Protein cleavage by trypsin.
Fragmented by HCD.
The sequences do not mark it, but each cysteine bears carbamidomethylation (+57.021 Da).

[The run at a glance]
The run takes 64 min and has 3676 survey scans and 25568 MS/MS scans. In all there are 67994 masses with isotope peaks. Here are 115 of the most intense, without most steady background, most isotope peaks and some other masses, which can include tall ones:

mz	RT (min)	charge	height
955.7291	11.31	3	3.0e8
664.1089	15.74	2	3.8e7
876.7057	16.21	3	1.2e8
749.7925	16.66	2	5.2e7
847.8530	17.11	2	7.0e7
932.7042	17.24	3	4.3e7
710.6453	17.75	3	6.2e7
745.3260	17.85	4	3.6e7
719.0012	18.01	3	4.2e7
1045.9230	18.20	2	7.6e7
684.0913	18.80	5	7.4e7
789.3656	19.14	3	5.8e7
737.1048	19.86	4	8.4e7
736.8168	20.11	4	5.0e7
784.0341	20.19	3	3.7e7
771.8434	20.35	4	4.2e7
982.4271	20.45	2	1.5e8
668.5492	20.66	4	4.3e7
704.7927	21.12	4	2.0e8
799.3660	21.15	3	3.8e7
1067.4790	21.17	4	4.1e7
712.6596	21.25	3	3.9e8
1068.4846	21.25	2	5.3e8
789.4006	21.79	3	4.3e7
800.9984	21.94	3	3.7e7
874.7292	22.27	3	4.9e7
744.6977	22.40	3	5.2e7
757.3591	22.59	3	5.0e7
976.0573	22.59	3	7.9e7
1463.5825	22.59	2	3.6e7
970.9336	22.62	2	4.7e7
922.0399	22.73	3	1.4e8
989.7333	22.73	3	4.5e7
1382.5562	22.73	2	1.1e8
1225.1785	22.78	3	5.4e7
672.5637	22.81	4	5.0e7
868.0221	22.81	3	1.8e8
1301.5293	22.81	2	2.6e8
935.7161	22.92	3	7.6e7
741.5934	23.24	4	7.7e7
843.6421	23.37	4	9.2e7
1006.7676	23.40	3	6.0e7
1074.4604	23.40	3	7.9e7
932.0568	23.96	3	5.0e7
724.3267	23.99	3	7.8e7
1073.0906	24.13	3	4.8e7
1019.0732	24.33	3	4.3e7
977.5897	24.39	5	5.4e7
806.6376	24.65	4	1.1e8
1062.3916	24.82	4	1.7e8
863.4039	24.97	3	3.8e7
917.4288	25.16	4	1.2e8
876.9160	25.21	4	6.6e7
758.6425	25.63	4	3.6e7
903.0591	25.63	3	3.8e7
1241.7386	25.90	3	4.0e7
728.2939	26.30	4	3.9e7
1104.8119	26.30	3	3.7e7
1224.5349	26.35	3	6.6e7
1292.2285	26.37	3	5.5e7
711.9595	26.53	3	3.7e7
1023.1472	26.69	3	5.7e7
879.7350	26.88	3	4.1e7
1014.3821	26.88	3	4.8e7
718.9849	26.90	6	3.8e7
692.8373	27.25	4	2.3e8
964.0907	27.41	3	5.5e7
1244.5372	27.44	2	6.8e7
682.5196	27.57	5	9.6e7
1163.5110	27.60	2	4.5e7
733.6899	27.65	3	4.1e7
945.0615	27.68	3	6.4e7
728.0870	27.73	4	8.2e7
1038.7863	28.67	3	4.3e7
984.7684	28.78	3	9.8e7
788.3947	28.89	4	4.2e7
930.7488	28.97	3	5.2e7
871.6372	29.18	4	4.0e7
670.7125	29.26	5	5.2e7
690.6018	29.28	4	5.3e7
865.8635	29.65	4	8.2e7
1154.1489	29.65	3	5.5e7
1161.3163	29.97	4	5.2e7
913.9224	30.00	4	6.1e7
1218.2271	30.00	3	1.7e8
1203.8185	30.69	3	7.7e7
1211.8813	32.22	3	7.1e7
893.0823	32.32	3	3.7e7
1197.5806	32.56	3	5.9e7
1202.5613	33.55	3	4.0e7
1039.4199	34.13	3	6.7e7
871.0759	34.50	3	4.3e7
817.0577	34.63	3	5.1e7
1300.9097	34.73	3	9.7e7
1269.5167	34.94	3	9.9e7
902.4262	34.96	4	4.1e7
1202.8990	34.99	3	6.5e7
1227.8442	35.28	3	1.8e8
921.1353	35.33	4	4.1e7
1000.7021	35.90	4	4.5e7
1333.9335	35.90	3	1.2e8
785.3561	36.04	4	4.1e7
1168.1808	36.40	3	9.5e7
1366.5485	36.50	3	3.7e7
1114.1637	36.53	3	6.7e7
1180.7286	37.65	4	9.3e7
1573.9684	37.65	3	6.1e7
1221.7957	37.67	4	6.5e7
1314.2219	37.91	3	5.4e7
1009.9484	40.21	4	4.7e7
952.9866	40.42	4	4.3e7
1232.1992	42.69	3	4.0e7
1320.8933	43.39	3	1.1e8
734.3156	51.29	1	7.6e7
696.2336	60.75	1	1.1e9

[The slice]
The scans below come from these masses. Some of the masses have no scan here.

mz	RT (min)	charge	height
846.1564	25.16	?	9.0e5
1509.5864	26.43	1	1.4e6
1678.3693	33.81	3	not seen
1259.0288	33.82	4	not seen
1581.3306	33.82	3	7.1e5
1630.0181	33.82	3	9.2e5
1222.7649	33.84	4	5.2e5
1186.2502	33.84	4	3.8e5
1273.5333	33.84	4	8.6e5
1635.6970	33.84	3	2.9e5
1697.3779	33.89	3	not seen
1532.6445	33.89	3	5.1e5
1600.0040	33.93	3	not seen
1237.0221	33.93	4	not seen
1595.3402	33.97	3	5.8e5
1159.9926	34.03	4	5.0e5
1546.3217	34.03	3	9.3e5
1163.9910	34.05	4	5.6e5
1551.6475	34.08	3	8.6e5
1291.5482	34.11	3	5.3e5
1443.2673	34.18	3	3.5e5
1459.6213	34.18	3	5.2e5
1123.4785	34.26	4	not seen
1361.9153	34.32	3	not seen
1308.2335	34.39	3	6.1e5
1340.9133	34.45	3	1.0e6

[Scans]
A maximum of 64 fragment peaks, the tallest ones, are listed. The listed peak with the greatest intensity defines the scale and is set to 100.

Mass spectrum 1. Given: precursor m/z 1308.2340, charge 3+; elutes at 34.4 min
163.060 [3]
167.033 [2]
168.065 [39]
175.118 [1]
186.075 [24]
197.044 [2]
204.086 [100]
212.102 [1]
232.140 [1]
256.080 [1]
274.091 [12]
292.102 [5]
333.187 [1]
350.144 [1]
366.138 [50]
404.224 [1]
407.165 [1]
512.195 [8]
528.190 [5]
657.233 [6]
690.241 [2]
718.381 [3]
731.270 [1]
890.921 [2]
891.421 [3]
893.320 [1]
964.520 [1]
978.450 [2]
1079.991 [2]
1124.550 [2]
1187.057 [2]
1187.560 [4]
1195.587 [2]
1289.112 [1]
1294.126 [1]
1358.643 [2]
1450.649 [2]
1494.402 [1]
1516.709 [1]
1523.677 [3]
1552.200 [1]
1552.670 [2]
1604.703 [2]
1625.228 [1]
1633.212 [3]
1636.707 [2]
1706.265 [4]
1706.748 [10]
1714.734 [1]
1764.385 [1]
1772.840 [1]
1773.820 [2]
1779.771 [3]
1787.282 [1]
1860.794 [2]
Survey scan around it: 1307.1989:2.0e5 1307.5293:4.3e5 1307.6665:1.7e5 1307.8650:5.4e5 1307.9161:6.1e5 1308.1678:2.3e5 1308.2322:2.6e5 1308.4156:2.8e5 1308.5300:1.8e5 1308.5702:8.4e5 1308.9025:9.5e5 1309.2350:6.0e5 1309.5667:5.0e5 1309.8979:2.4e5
Explained peaks: y1 at 175.118, y2 at 232.140, y3 at 333.187, y4 at 404.224, y7 at 718.381, y9 at 964.520, y10 at 1124.550, y11 at 1195.587, y12 at 1358.643, y14 at 1516.709, y18++ at 978.450, b15-NH3 at 1636.707, oxonium HexNAc-2H2O at 168.065, oxonium HexNAc-H2O at 186.075, oxonium HexNAc at 204.086, oxonium HexHexNAc at 366.138, oxonium HexHexNAcFuc at 512.195, oxonium Hex2HexNAc at 528.190, Y1++ at 1187.057, Y4++ at 1450.649, int(PN) at 212.102, Y1++ isotope at 1187.560
ID: ITPNNNGTYACFVSNLATGR, glycosylated (about 1753 Da of glycan, composition uncertain) - 0.90

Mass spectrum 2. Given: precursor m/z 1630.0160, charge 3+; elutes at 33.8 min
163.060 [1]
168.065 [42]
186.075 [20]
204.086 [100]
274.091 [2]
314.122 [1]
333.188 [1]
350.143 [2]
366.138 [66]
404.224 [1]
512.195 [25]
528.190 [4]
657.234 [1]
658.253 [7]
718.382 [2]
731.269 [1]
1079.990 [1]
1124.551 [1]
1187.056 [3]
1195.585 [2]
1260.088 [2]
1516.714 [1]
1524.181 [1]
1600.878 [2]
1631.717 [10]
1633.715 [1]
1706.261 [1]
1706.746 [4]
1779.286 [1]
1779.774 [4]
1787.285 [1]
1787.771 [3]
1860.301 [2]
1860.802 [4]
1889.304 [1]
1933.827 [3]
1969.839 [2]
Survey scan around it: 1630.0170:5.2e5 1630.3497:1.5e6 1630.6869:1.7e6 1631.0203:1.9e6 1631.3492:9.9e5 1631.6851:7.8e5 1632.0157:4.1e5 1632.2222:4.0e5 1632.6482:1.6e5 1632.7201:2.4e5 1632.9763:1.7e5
Explained peaks: -
ID: not identified

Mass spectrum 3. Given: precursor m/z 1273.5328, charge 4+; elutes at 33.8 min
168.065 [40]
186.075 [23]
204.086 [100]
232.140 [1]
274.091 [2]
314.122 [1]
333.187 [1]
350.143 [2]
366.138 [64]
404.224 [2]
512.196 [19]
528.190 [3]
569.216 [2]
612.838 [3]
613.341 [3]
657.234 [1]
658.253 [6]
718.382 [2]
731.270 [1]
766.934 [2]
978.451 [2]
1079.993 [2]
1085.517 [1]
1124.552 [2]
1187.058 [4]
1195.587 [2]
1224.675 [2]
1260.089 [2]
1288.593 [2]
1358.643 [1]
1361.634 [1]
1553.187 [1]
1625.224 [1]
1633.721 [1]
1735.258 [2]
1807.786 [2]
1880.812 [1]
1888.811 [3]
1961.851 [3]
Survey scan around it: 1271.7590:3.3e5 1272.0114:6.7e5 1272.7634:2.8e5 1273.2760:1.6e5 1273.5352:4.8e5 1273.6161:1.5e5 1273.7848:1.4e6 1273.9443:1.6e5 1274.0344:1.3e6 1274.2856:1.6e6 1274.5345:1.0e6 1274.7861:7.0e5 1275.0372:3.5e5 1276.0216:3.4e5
Explained peaks: y2 at 232.140, y3 at 333.187, y4 at 404.224, y7 at 718.382, y10 at 1124.552, y11 at 1195.587, y12 at 1358.643, y18++ at 978.451, y6-H2O at 613.341, oxonium HexNAc-2H2O at 168.065, oxonium HexNAc-H2O at 186.075, oxonium HexNAc at 204.086, oxonium NeuAc-H2O at 274.091, oxonium HexHexNAc at 366.138, oxonium HexHexNAcFuc at 512.196, oxonium Hex2HexNAc at 528.190, oxonium HexHexNAcNeuAc at 657.234, Y0++ at 1085.517, Y1++ at 1187.058, Y1+Fuc++ at 1260.089, Y2++ at 1288.593, Y2+Fuc++ at 1361.634
ID: ITPNNNGTYACFVSNLATGR with an N-glycan of about 2920 Da, composition not settled, taking the precursor as the M+1 isotope peak - 0.90

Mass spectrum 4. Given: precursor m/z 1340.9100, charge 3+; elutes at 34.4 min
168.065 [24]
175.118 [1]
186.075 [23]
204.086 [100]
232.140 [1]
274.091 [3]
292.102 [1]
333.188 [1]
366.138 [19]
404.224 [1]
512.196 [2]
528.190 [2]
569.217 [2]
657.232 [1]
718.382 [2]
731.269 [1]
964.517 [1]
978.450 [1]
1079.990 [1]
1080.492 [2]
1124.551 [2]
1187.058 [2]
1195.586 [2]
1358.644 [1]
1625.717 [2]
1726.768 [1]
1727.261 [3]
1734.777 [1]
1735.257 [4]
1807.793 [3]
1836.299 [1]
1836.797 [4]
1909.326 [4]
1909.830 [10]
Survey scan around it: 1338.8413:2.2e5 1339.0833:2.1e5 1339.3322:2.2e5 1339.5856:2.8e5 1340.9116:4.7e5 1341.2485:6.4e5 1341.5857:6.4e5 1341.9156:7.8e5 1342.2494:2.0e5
Explained peaks: -
ID: not identified

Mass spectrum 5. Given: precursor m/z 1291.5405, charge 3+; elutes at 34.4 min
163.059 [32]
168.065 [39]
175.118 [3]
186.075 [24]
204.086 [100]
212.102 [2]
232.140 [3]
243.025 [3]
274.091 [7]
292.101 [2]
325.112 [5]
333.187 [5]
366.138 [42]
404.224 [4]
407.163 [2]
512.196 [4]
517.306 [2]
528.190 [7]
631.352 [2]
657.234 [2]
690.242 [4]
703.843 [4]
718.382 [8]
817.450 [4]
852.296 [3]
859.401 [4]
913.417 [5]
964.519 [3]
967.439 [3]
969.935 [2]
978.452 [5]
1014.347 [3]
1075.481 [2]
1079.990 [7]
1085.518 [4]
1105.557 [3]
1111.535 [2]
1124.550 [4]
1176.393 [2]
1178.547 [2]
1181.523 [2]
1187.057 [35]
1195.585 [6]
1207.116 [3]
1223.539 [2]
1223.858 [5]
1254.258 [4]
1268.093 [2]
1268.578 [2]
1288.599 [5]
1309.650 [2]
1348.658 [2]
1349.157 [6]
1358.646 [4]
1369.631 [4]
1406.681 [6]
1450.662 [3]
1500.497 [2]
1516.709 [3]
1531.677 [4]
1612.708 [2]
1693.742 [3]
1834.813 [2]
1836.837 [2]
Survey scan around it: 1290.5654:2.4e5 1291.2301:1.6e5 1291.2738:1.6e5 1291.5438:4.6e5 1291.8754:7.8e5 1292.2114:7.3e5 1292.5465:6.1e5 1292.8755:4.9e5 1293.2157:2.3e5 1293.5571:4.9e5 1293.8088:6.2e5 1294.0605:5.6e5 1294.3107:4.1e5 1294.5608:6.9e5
Explained peaks: y1 at 175.118, y2 at 232.140, y3 at 333.187, y4 at 404.224, y5 at 517.306, y6 at 631.352, y7 at 718.382, y8 at 817.450, y9 at 964.519, y10 at 1124.550, y11 at 1195.585, y12 at 1358.646, y14 at 1516.709, y18++ at 978.452, y11-NH3 at 1178.547, y18-NH3++ at 969.935, oxonium HexNAc-2H2O at 168.065, oxonium HexNAc-H2O at 186.075, oxonium HexNAc at 204.086, oxonium HexHexNAc at 366.138, oxonium Hex2HexNAc at 528.190, Y2+++ at 859.401, Y3+++ at 913.417, Y4+++ at 967.439, Y0++ at 1085.518, Y1++ at 1187.057, Y2++ at 1288.599, Y3++ at 1369.631, Y5++ at 1531.677, int(PN) at 212.102
ID: ITPNNNGTYACFVSNLATGR plus an N-glycan near 1703 Da; its composition is open - 0.90

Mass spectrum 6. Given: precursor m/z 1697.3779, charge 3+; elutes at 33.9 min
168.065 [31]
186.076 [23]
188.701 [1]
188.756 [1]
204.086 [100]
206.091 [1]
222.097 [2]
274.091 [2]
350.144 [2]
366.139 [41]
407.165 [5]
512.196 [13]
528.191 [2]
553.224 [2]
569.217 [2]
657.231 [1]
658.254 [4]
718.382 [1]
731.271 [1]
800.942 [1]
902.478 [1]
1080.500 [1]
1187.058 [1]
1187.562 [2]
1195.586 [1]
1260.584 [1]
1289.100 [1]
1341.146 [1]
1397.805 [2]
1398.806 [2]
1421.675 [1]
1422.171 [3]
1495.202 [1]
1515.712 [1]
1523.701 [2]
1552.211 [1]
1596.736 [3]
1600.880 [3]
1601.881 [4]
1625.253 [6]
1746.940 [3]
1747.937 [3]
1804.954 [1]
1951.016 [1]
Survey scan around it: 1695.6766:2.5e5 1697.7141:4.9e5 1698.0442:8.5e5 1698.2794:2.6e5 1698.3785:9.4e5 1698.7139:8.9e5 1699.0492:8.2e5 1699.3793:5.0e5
Explained peaks: -
ID: unknown

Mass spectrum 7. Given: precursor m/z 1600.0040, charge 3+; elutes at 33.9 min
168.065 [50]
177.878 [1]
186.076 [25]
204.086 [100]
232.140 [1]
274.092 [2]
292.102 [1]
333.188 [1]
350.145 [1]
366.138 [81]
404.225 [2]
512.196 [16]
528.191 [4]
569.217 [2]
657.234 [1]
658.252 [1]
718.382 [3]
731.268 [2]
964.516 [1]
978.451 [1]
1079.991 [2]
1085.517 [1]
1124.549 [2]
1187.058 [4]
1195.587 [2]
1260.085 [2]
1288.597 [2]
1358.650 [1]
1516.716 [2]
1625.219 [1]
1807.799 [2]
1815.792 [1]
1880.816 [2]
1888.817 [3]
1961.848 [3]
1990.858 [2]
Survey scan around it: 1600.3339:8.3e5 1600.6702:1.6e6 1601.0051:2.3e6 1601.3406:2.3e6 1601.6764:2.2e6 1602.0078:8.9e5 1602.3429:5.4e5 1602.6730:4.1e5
Explained peaks: y2 at 232.140, y3 at 333.188, y4 at 404.225, y7 at 718.382, y9 at 964.516, y10 at 1124.549, y11 at 1195.587, y12 at 1358.650, y14 at 1516.716, y18++ at 978.451, oxonium HexNAc-2H2O at 168.065, oxonium HexNAc-H2O at 186.076, oxonium HexNAc at 204.086, oxonium NeuAc-H2O at 274.092, oxonium NeuAc at 292.102, oxonium HexHexNAc at 366.138, oxonium HexHexNAcFuc at 512.196, oxonium Hex2HexNAc at 528.191, oxonium HexHexNAcNeuAc at 657.234, Y0++ at 1085.517, Y1++ at 1187.058, Y1+Fuc++ at 1260.085, Y2++ at 1288.597
ID: ITPNNN[+2627.9465]GTYACFVSNLATGR - 0.90

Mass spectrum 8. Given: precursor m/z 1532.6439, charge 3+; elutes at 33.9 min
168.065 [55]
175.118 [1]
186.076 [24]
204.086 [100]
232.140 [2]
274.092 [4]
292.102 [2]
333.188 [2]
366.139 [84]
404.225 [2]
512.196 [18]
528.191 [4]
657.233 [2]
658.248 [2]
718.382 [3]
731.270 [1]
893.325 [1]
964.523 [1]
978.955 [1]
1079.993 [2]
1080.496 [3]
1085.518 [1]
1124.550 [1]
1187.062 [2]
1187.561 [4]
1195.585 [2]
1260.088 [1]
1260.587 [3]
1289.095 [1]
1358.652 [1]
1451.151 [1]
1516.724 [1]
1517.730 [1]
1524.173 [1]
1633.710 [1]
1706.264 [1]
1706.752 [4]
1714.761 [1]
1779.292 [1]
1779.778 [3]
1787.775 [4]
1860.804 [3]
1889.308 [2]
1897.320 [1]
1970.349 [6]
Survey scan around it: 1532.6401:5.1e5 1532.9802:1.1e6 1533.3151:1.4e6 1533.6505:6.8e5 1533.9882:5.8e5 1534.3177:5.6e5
Explained peaks: y1 at 175.118, y2 at 232.140, y3 at 333.188, y4 at 404.225, y7 at 718.382, y9 at 964.523, y10 at 1124.550, y11 at 1195.585, y12 at 1358.652, y14 at 1516.724, oxonium HexNAc-2H2O at 168.065, oxonium HexNAc-H2O at 186.076, oxonium HexNAc at 204.086, oxonium NeuAc-H2O at 274.092, oxonium NeuAc at 292.102, oxonium HexHexNAc at 366.139, oxonium HexHexNAcFuc at 512.196, oxonium Hex2HexNAc at 528.191, oxonium HexHexNAcNeuAc at 657.233, Y0++ at 1085.518, Y1++ at 1187.062, Y1+Fuc++ at 1260.088, Y1++ isotope at 1187.561, Y1+Fuc++ isotope at 1260.587, y14 isotope at 1517.730
ID: ITPNNN[+2424.8671]GTYACFVSNLATGR at M+1 - 0.90

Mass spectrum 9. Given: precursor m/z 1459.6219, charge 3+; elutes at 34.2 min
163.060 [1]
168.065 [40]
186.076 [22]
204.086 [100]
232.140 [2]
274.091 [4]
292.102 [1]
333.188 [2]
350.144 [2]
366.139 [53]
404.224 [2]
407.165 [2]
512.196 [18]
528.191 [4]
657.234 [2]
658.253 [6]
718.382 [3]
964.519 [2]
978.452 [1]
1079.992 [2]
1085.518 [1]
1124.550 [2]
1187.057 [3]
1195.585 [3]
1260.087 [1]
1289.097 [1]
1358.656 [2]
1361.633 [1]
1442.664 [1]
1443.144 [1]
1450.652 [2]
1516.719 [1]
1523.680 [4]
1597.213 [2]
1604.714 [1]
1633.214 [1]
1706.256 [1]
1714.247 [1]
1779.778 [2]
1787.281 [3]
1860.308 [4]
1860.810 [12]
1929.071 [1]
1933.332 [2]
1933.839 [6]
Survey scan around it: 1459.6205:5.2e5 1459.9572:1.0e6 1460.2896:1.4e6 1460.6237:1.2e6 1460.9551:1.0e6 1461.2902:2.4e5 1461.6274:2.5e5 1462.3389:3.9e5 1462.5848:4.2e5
Explained peaks: y2 at 232.140, y3 at 333.188, y4 at 404.224, y7 at 718.382, y9 at 964.519, y10 at 1124.550, y11 at 1195.585, y12 at 1358.656, y14 at 1516.719, y18++ at 978.452, y13-NH3 at 1442.664, oxonium HexNAc-2H2O at 168.065, oxonium HexNAc-H2O at 186.076, oxonium HexNAc at 204.086, oxonium NeuAc-H2O at 274.091, oxonium NeuAc at 292.102, oxonium HexHexNAc at 366.139, oxonium HexHexNAcFuc at 512.196, oxonium Hex2HexNAc at 528.191, oxonium HexHexNAcNeuAc at 657.234, Y0++ at 1085.518, Y1++ at 1187.057, Y1+Fuc++ at 1260.087, Y2+Fuc++ at 1361.633, Y4++ at 1450.652
ID: ITPNNNGTYACFVSNLATGR, glycosylated (about 2206 Da of glycan, composition uncertain), taking the precursor as the M+1 isotope peak - 0.90

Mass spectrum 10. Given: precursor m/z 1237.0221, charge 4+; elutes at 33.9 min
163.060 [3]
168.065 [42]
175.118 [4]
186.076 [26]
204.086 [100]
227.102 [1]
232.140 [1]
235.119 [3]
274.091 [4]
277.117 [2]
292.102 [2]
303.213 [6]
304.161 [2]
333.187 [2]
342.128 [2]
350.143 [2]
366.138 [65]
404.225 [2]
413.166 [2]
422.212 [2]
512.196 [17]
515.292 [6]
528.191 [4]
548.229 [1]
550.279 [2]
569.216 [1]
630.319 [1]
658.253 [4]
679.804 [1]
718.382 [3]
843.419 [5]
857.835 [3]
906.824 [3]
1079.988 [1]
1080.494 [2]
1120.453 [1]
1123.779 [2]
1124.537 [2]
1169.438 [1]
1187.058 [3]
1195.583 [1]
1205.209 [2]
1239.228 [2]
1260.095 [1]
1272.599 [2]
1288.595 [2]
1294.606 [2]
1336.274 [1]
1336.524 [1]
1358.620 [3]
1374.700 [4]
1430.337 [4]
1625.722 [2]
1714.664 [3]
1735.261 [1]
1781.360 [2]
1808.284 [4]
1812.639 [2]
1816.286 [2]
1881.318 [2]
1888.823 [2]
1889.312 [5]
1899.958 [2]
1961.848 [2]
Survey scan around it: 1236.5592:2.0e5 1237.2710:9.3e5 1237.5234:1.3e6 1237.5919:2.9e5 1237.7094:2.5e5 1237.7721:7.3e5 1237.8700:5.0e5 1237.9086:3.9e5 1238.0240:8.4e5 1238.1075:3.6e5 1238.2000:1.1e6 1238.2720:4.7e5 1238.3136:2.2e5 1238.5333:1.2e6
Explained peaks: y1 at 175.118, y2 at 232.140, y3 at 333.187, y4 at 404.225, y7 at 718.382, y11 at 1195.583, oxonium HexNAc-2H2O at 168.065, oxonium HexNAc-H2O at 186.076, oxonium HexNAc at 204.086, oxonium NeuAc-H2O at 274.091, oxonium NeuAc at 292.102, oxonium HexHexNAc at 366.138, oxonium HexHexNAcFuc at 512.196, oxonium Hex2HexNAc at 528.191, Y1++ at 1187.058, Y1+Fuc++ at 1260.095, Y2++ at 1288.595
ID: ITPNNNGTYACFVSNLATGR with an N-glycan of about 2774 Da, composition not settled, taking the precursor as the M+1 isotope peak - 0.90

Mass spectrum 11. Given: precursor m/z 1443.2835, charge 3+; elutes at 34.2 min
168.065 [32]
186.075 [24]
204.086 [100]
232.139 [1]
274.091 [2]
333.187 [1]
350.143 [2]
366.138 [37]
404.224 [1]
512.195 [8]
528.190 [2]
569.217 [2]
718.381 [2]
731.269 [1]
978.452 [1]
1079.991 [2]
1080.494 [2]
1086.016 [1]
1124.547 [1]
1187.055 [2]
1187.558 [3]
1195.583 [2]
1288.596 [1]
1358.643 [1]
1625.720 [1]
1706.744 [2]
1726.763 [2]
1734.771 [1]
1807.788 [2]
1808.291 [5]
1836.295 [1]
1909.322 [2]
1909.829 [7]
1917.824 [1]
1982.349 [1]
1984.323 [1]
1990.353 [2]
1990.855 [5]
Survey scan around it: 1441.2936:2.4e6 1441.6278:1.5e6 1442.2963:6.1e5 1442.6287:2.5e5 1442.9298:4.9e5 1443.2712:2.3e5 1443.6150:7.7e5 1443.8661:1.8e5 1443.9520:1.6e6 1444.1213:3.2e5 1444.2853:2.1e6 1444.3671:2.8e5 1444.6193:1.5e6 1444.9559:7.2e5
Explained peaks: y2 at 232.139, y3 at 333.187, y4 at 404.224, y7 at 718.381, y10 at 1124.547, y11 at 1195.583, y12 at 1358.643, y18++ at 978.452, oxonium HexNAc-2H2O at 168.065, oxonium HexNAc-H2O at 186.075, oxonium HexNAc at 204.086, oxonium NeuAc-H2O at 274.091, oxonium HexHexNAc at 366.138, oxonium Hex2HexNAc at 528.190, Y1++ at 1187.055, Y2++ at 1288.596, Y1++ isotope at 1187.558
ID: ITPNNNGTYACFVSNLATGR with an N-glycan of about 2158 Da, composition not settled - 0.90

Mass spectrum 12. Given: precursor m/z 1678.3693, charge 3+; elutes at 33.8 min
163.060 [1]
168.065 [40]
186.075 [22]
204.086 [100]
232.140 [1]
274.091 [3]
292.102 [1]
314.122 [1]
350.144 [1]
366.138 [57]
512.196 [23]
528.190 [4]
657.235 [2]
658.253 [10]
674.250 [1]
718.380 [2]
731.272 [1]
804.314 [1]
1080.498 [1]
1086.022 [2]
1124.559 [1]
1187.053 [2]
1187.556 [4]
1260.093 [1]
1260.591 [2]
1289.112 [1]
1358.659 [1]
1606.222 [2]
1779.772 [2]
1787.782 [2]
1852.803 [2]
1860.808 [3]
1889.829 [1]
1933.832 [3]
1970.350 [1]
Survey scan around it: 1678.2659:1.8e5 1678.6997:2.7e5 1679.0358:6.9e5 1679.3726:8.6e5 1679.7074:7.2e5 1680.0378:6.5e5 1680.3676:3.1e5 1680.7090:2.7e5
Explained peaks: y2 at 232.140, y7 at 718.380, y10 at 1124.559, y12 at 1358.659, oxonium HexNAc-2H2O at 168.065, oxonium HexNAc-H2O at 186.075, oxonium HexNAc at 204.086, oxonium NeuAc-H2O at 274.091, oxonium NeuAc at 292.102, oxonium HexHexNAc at 366.138, oxonium HexHexNAcFuc at 512.196, oxonium Hex2HexNAc at 528.190, oxonium HexHexNAcNeuAc at 657.235, Y1++ at 1187.053, Y1+Fuc++ at 1260.093, Y1++ isotope at 1187.556, Y1+Fuc++ isotope at 1260.591
ID: ITPNNNGTYACFVSNLATGR, glycosylated (about 2862 Da of glycan, composition uncertain), taking the precursor as the M+1 isotope peak - 0.90

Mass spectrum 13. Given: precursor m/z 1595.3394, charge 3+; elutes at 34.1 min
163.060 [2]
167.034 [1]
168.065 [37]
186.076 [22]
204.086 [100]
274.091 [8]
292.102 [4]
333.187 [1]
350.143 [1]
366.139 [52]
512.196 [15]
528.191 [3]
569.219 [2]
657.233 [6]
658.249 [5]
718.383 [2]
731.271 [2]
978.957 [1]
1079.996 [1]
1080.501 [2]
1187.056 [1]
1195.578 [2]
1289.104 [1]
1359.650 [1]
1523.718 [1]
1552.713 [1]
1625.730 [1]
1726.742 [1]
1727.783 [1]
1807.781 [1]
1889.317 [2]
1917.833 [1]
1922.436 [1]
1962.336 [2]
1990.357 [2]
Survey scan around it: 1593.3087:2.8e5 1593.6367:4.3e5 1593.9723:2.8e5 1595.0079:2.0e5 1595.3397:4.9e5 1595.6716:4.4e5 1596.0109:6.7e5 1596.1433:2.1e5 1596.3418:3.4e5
Explained peaks: -
ID: unidentified

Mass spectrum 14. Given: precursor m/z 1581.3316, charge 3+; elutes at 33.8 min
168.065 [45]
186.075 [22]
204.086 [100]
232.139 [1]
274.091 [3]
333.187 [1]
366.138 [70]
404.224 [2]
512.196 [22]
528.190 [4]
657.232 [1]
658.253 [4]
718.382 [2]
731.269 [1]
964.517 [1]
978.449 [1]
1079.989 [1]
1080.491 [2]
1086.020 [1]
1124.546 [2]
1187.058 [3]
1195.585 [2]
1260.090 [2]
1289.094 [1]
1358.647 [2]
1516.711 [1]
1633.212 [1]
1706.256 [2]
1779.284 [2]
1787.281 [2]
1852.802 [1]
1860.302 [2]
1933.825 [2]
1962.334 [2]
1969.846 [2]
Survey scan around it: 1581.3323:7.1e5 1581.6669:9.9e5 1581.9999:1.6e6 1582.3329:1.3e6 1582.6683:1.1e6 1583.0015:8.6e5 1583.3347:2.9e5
Explained peaks: y2 at 232.139, y3 at 333.187, y4 at 404.224, y7 at 718.382, y9 at 964.517, y10 at 1124.546, y11 at 1195.585, y12 at 1358.647, y14 at 1516.711, y18++ at 978.449, oxonium HexNAc-2H2O at 168.065, oxonium HexNAc-H2O at 186.075, oxonium HexNAc at 204.086, oxonium NeuAc-H2O at 274.091, oxonium HexHexNAc at 366.138, oxonium HexHexNAcFuc at 512.196, oxonium Hex2HexNAc at 528.190, oxonium HexHexNAcNeuAc at 657.232, Y1++ at 1187.058, Y1+Fuc++ at 1260.090
ID: ITPNNNGTYACFVSNLATGR plus an N-glycan near 2571 Da; its composition is open, taking the precursor as the M+1 isotope peak - 0.90

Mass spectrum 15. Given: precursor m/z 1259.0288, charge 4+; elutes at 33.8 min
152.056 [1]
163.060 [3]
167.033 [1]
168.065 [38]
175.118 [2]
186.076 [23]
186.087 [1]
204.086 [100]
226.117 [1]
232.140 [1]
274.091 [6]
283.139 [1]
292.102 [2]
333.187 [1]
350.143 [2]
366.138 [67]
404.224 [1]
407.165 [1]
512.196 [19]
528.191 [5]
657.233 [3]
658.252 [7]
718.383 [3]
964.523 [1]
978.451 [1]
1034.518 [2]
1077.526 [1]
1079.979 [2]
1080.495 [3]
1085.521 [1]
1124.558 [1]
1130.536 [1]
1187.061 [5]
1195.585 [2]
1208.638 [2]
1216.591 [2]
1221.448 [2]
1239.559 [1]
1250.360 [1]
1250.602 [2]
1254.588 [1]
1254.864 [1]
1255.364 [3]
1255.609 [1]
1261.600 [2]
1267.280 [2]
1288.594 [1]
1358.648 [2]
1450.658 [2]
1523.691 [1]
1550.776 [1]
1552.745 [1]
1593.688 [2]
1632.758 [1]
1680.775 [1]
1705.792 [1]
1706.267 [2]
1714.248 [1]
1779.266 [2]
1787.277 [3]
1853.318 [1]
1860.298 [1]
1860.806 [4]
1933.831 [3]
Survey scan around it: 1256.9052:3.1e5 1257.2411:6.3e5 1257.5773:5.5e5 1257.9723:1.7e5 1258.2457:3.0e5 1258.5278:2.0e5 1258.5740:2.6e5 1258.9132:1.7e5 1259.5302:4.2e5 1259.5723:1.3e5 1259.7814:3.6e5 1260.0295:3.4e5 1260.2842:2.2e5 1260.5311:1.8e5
Explained peaks: y1 at 175.118, y2 at 232.140, y3 at 333.187, y4 at 404.224, y7 at 718.383, y9 at 964.523, y10 at 1124.558, y11 at 1195.585, y12 at 1358.648, y18++ at 978.451, oxonium HexNAc-2H2O at 168.065, oxonium HexNAc-H2O at 186.076, oxonium HexNAc at 204.086, oxonium NeuAc-H2O at 274.091, oxonium NeuAc at 292.102, oxonium HexHexNAc at 366.138, oxonium HexHexNAcFuc at 512.196, oxonium Hex2HexNAc at 528.191, oxonium HexHexNAcNeuAc at 657.233, Y0++ at 1085.521, Y1++ at 1187.061, Y2++ at 1288.594, Y4++ at 1450.658
ID: ITPNNNGTYACFVSNLATGR, glycosylated (about 2862 Da of glycan, composition uncertain), taking the precursor as the M+1 isotope peak - 0.90

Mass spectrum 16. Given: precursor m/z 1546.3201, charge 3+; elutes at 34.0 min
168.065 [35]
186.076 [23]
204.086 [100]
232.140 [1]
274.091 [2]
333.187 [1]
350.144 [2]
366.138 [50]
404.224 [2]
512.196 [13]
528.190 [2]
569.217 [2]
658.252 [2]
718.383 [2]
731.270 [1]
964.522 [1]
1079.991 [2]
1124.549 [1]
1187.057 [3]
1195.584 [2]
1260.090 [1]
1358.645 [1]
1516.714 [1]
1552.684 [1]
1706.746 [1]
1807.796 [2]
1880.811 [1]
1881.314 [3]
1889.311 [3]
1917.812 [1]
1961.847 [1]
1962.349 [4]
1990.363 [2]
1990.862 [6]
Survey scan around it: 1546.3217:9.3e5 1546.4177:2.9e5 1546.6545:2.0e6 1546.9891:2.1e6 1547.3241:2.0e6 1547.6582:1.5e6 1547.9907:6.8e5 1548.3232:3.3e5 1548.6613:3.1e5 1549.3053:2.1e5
Explained peaks: y2 at 232.140, y3 at 333.187, y4 at 404.224, y7 at 718.383, y9 at 964.522, y10 at 1124.549, y11 at 1195.584, y12 at 1358.645, y14 at 1516.714, oxonium HexNAc-2H2O at 168.065, oxonium HexNAc-H2O at 186.076, oxonium HexNAc at 204.086, oxonium HexHexNAc at 366.138, oxonium HexHexNAcFuc at 512.196, oxonium Hex2HexNAc at 528.190, Y1++ at 1187.057, Y1+Fuc++ at 1260.090
ID: ITPNNNGTYACFVSNLATGR, glycosylated (about 2467 Da of glycan, composition uncertain) - 0.90

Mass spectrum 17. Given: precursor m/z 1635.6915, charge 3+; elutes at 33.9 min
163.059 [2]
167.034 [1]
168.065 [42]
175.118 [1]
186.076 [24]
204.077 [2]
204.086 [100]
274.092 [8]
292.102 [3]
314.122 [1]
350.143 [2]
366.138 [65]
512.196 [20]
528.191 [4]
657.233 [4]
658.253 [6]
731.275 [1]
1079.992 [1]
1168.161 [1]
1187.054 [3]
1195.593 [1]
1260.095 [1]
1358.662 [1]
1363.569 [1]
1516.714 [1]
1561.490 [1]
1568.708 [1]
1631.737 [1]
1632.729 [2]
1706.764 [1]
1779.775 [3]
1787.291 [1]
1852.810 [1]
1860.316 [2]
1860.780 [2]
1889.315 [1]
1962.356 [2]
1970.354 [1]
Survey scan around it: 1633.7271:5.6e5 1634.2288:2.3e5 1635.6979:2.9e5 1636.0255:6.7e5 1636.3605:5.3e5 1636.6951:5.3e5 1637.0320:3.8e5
Explained peaks: y1 at 175.118, y11 at 1195.593, y12 at 1358.662, y14 at 1516.714, oxonium HexNAc-2H2O at 168.065, oxonium HexNAc-H2O at 186.076, oxonium HexNAc at 204.086, oxonium NeuAc-H2O at 274.092, oxonium NeuAc at 292.102, oxonium HexHexNAc at 366.138, oxonium HexHexNAcFuc at 512.196, oxonium Hex2HexNAc at 528.191, oxonium HexHexNAcNeuAc at 657.233, Y1++ at 1187.054, Y1+Fuc++ at 1260.095
ID: ITPNNNGTYACFVSNLATGR carrying about 2733 Da of N-glycan of unsettled composition, taking the precursor as the M+2 isotope peak - 0.90

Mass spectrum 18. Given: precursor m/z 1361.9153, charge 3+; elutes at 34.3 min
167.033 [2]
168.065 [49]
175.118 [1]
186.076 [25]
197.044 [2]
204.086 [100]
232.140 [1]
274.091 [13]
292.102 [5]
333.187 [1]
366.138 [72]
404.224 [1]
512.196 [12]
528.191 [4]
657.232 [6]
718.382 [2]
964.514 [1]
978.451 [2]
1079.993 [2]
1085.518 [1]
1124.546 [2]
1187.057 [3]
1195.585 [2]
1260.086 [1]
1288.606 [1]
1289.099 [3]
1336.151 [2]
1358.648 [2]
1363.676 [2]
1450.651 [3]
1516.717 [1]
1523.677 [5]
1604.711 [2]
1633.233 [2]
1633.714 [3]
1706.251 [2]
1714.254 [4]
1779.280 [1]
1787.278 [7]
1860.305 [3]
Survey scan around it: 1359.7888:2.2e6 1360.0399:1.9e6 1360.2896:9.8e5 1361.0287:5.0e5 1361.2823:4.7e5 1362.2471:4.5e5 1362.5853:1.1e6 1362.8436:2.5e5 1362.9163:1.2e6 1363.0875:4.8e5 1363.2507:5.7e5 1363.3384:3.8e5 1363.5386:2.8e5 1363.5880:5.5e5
Explained peaks: y1 at 175.118, y2 at 232.140, y3 at 333.187, y4 at 404.224, y7 at 718.382, y9 at 964.514, y10 at 1124.546, y11 at 1195.585, y12 at 1358.648, y14 at 1516.717, y18++ at 978.451, oxonium HexNAc-2H2O at 168.065, oxonium HexNAc-H2O at 186.076, oxonium HexNAc at 204.086, oxonium NeuAc-H2O at 274.091, oxonium NeuAc at 292.102, oxonium HexHexNAc at 366.138, oxonium Hex2HexNAc at 528.191, oxonium HexHexNAcNeuAc at 657.232, Y0++ at 1085.518, Y1++ at 1187.057, Y2++ at 1288.606, Y4++ at 1450.651, Y2++ isotope at 1289.099
ID: ITPNNNGTYACFVSNLATGR, glycosylated (about 1914 Da of glycan, composition uncertain) - 0.90

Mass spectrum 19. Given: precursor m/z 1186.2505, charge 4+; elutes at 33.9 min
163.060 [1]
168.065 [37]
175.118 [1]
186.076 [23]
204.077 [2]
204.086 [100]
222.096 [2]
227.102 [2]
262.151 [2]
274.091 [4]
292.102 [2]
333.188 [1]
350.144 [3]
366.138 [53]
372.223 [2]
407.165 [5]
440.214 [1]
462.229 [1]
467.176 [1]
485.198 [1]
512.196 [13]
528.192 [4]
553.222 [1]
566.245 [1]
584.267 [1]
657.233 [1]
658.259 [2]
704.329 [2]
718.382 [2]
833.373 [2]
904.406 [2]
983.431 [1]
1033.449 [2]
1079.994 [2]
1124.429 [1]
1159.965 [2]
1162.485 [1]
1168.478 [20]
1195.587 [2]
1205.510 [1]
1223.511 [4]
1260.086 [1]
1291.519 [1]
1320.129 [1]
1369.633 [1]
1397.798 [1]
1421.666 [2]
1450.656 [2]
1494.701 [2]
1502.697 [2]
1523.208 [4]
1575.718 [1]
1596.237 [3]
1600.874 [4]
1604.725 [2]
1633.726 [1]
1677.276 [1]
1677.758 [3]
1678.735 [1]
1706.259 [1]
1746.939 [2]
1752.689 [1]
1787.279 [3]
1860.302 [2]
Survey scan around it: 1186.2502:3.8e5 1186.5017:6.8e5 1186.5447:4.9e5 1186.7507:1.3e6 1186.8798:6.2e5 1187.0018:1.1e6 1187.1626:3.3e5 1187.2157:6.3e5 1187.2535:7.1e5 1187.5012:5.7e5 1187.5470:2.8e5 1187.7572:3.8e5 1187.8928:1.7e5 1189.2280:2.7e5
Explained peaks: y1 at 175.118, y3 at 333.188, y7 at 718.382, y11 at 1195.587, oxonium HexNAc-2H2O at 168.065, oxonium HexNAc-H2O at 186.076, oxonium HexNAc at 204.086, oxonium NeuAc-H2O at 274.091, oxonium NeuAc at 292.102, oxonium HexHexNAc at 366.138, oxonium HexHexNAcFuc at 512.196, oxonium Hex2HexNAc at 528.192, oxonium HexHexNAcNeuAc at 657.233, Y1+Fuc++ at 1260.086, Y3++ at 1369.633, Y4++ at 1450.656
ID: ITPNNNGTYACFVSNLATGR carrying about 2571 Da of N-glycan of unsettled composition, taking the precursor as the M+1 isotope peak - 0.90

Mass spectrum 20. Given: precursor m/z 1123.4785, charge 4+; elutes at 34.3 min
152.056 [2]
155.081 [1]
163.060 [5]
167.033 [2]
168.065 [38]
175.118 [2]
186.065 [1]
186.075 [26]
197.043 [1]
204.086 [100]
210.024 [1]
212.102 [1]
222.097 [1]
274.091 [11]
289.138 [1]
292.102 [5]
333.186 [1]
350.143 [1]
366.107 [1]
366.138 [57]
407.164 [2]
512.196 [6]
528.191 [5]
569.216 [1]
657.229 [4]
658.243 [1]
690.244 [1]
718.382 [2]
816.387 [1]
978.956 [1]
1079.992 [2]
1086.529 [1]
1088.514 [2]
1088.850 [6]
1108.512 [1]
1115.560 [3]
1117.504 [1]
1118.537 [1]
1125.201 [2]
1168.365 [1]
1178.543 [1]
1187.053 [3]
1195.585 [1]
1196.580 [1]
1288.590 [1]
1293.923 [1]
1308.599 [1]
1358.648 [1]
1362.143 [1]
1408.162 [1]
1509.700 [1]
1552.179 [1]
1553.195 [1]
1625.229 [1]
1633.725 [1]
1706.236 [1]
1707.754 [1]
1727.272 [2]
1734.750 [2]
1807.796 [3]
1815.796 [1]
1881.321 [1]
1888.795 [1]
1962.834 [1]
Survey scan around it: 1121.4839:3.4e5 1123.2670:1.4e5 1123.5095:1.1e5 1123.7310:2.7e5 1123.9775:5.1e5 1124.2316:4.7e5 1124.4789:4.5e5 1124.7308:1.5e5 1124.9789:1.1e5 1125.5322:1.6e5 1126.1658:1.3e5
Explained peaks: y1 at 175.118, y3 at 333.186, y7 at 718.382, y11 at 1195.585, y12 at 1358.648, oxonium HexNAc-2H2O at 168.065, oxonium HexNAc-H2O at 186.075, oxonium HexNAc at 204.086, oxonium HexHexNAc at 366.138, oxonium HexHexNAcFuc at 512.196, oxonium Hex2HexNAc at 528.191, Y1++ at 1187.053, Y2++ at 1288.590, int(PN) at 212.102, y11 isotope at 1196.580
ID: ITPNNNGTYACFVSNLATGR with an N-glycan of about 2321 Da, composition not settled - 0.90

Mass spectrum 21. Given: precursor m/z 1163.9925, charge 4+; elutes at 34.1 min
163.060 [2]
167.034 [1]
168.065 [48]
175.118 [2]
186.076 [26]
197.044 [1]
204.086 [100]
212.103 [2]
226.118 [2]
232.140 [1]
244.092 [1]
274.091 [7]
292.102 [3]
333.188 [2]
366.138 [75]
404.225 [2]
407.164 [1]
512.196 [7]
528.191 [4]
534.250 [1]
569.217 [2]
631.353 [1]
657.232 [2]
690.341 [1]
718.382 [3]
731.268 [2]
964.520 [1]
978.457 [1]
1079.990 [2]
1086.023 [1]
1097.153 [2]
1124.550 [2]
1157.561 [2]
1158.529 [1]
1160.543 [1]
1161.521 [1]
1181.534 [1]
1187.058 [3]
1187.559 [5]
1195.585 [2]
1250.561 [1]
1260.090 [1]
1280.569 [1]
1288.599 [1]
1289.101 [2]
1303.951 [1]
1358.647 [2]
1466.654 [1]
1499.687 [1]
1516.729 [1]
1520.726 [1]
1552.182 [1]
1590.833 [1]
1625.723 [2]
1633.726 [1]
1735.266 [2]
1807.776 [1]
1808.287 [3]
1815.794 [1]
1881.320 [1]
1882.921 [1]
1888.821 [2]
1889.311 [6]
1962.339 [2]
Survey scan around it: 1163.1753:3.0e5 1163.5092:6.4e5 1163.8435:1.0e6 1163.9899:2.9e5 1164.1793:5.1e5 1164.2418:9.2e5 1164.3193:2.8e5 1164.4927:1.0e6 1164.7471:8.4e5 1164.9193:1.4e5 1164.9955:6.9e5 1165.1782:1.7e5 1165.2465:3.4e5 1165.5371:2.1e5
Explained peaks: y1 at 175.118, y2 at 232.140, y3 at 333.188, y4 at 404.225, y6 at 631.353, y7 at 718.382, y9 at 964.520, y10 at 1124.550, y11 at 1195.585, y12 at 1358.647, y14 at 1516.729, y18++ at 978.457, y14-NH3 at 1499.687, oxonium HexNAc-2H2O at 168.065, oxonium HexNAc-H2O at 186.076, oxonium HexNAc at 204.086, oxonium HexHexNAc at 366.138, oxonium HexHexNAcFuc at 512.196, oxonium Hex2HexNAc at 528.191, Y1++ at 1187.058, Y1+Fuc++ at 1260.090, Y2++ at 1288.599, int(PN) at 212.103, Y1++ isotope at 1187.559, Y2++ isotope at 1289.101
ID: ITPNNNGTYACFVSNLATGR with an N-glycan of about 2483 Da, composition not settled - 0.90

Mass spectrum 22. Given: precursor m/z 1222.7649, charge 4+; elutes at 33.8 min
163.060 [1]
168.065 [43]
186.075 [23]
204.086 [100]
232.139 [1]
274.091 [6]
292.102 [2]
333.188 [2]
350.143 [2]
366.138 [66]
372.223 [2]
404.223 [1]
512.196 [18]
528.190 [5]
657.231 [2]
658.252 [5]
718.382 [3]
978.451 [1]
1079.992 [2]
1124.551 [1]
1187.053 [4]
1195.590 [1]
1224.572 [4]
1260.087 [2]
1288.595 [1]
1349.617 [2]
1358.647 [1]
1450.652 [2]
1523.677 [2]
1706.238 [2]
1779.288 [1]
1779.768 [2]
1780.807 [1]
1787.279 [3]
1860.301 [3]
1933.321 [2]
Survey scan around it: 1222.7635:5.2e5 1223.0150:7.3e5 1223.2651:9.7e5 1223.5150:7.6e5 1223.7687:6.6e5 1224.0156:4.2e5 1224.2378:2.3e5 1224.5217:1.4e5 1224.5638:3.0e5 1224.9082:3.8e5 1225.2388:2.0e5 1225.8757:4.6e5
Explained peaks: y2 at 232.139, y3 at 333.188, y4 at 404.223, y7 at 718.382, y10 at 1124.551, y11 at 1195.590, y12 at 1358.647, y18++ at 978.451, oxonium HexNAc-2H2O at 168.065, oxonium HexNAc-H2O at 186.075, oxonium HexNAc at 204.086, oxonium NeuAc-H2O at 274.091, oxonium NeuAc at 292.102, oxonium HexHexNAc at 366.138, oxonium HexHexNAcFuc at 512.196, oxonium Hex2HexNAc at 528.190, oxonium HexHexNAcNeuAc at 657.231, Y1++ at 1187.053, Y1+Fuc++ at 1260.087, Y2++ at 1288.595, Y4++ at 1450.652
ID: ITPNNN[+2715.9626]GTYACFVSNLATGR at M+2 - 0.90

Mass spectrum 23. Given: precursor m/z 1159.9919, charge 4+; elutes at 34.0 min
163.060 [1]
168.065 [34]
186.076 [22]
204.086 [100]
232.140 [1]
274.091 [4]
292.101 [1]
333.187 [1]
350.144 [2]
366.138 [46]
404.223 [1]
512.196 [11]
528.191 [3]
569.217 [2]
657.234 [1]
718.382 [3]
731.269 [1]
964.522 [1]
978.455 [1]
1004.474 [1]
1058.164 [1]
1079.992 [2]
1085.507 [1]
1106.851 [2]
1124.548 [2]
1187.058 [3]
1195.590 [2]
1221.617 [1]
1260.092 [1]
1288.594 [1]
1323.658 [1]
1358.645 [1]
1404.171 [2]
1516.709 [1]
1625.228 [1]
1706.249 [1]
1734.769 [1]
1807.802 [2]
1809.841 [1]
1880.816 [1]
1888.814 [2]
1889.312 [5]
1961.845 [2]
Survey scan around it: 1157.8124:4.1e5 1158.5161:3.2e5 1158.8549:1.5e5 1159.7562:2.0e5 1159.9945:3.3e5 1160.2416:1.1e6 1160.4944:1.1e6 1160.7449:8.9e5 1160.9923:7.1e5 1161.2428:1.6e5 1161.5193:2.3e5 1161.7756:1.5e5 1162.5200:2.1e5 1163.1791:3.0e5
Explained peaks: y2 at 232.140, y3 at 333.187, y4 at 404.223, y7 at 718.382, y9 at 964.522, y10 at 1124.548, y11 at 1195.590, y12 at 1358.645, y14 at 1516.709, y18++ at 978.455, oxonium HexNAc-2H2O at 168.065, oxonium HexNAc-H2O at 186.076, oxonium HexNAc at 204.086, oxonium NeuAc-H2O at 274.091, oxonium NeuAc at 292.101, oxonium HexHexNAc at 366.138, oxonium HexHexNAcFuc at 512.196, oxonium Hex2HexNAc at 528.191, oxonium HexHexNAcNeuAc at 657.234, Y0++ at 1085.507, Y1++ at 1187.058, Y1+Fuc++ at 1260.092, Y2++ at 1288.594
ID: ITPNNN[+2465.8937]GTYACFVSNLATGR at M+1 - 0.90

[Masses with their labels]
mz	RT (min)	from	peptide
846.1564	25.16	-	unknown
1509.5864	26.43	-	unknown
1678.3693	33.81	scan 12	ITPNNNGTYACFVSNLATGR, glycosylated (about 2862 Da of glycan, composition uncertain), taking the precursor as the M+1 isotope peak
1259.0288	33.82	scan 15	ITPNNNGTYACFVSNLATGR, glycosylated (about 2862 Da of glycan, composition uncertain), taking the precursor as the M+1 isotope peak
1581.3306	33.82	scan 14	ITPNNNGTYACFVSNLATGR with an N-glycan of about 2571 Da, composition not settled, taking the precursor as the M+1 isotope peak
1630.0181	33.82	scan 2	unknown
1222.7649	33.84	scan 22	ITPNNN[+2715.9626]GTYACFVSNLATGR at M+2
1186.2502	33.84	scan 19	ITPNNNGTYACFVSNLATGR plus an N-glycan near 2571 Da; its composition is open, taking the precursor as the M+1 isotope peak
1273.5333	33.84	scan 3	ITPNNNGTYACFVSNLATGR carrying about 2920 Da of N-glycan of unsettled composition, taking the precursor as the M+1 isotope peak
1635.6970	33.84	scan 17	ITPNNNGTYACFVSNLATGR, glycosylated (about 2733 Da of glycan, composition uncertain), taking the precursor as the M+2 isotope peak
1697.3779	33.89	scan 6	unknown
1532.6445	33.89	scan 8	ITPNNN[+2424.8671]GTYACFVSNLATGR at M+1
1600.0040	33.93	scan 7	ITPNNN[+2627.9465]GTYACFVSNLATGR
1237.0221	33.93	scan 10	ITPNNNGTYACFVSNLATGR plus an N-glycan near 2774 Da; its composition is open, taking the precursor as the M+1 isotope peak
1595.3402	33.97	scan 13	unknown
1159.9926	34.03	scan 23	ITPNNN[+2465.8937]GTYACFVSNLATGR at M+1
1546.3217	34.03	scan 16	ITPNNNGTYACFVSNLATGR, glycosylated (about 2467 Da of glycan, composition uncertain)
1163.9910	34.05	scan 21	ITPNNNGTYACFVSNLATGR plus an N-glycan near 2483 Da; its composition is open
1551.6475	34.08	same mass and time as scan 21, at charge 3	ITPNNNGTYACFVSNLATGR carrying about 2483 Da of N-glycan of unsettled composition
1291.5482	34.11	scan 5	ITPNNNGTYACFVSNLATGR plus an N-glycan near 1703 Da; its composition is open
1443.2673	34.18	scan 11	ITPNNNGTYACFVSNLATGR with an N-glycan of about 2158 Da, composition not settled
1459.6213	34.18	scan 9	ITPNNNGTYACFVSNLATGR with an N-glycan of about 2206 Da, composition not settled, taking the precursor as the M+1 isotope peak
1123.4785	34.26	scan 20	ITPNNNGTYACFVSNLATGR plus an N-glycan near 2321 Da; its composition is open
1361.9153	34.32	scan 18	ITPNNNGTYACFVSNLATGR with an N-glycan of about 1914 Da, composition not settled
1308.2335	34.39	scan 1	ITPNNNGTYACFVSNLATGR with an N-glycan of about 1753 Da, composition not settled
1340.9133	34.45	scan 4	unknown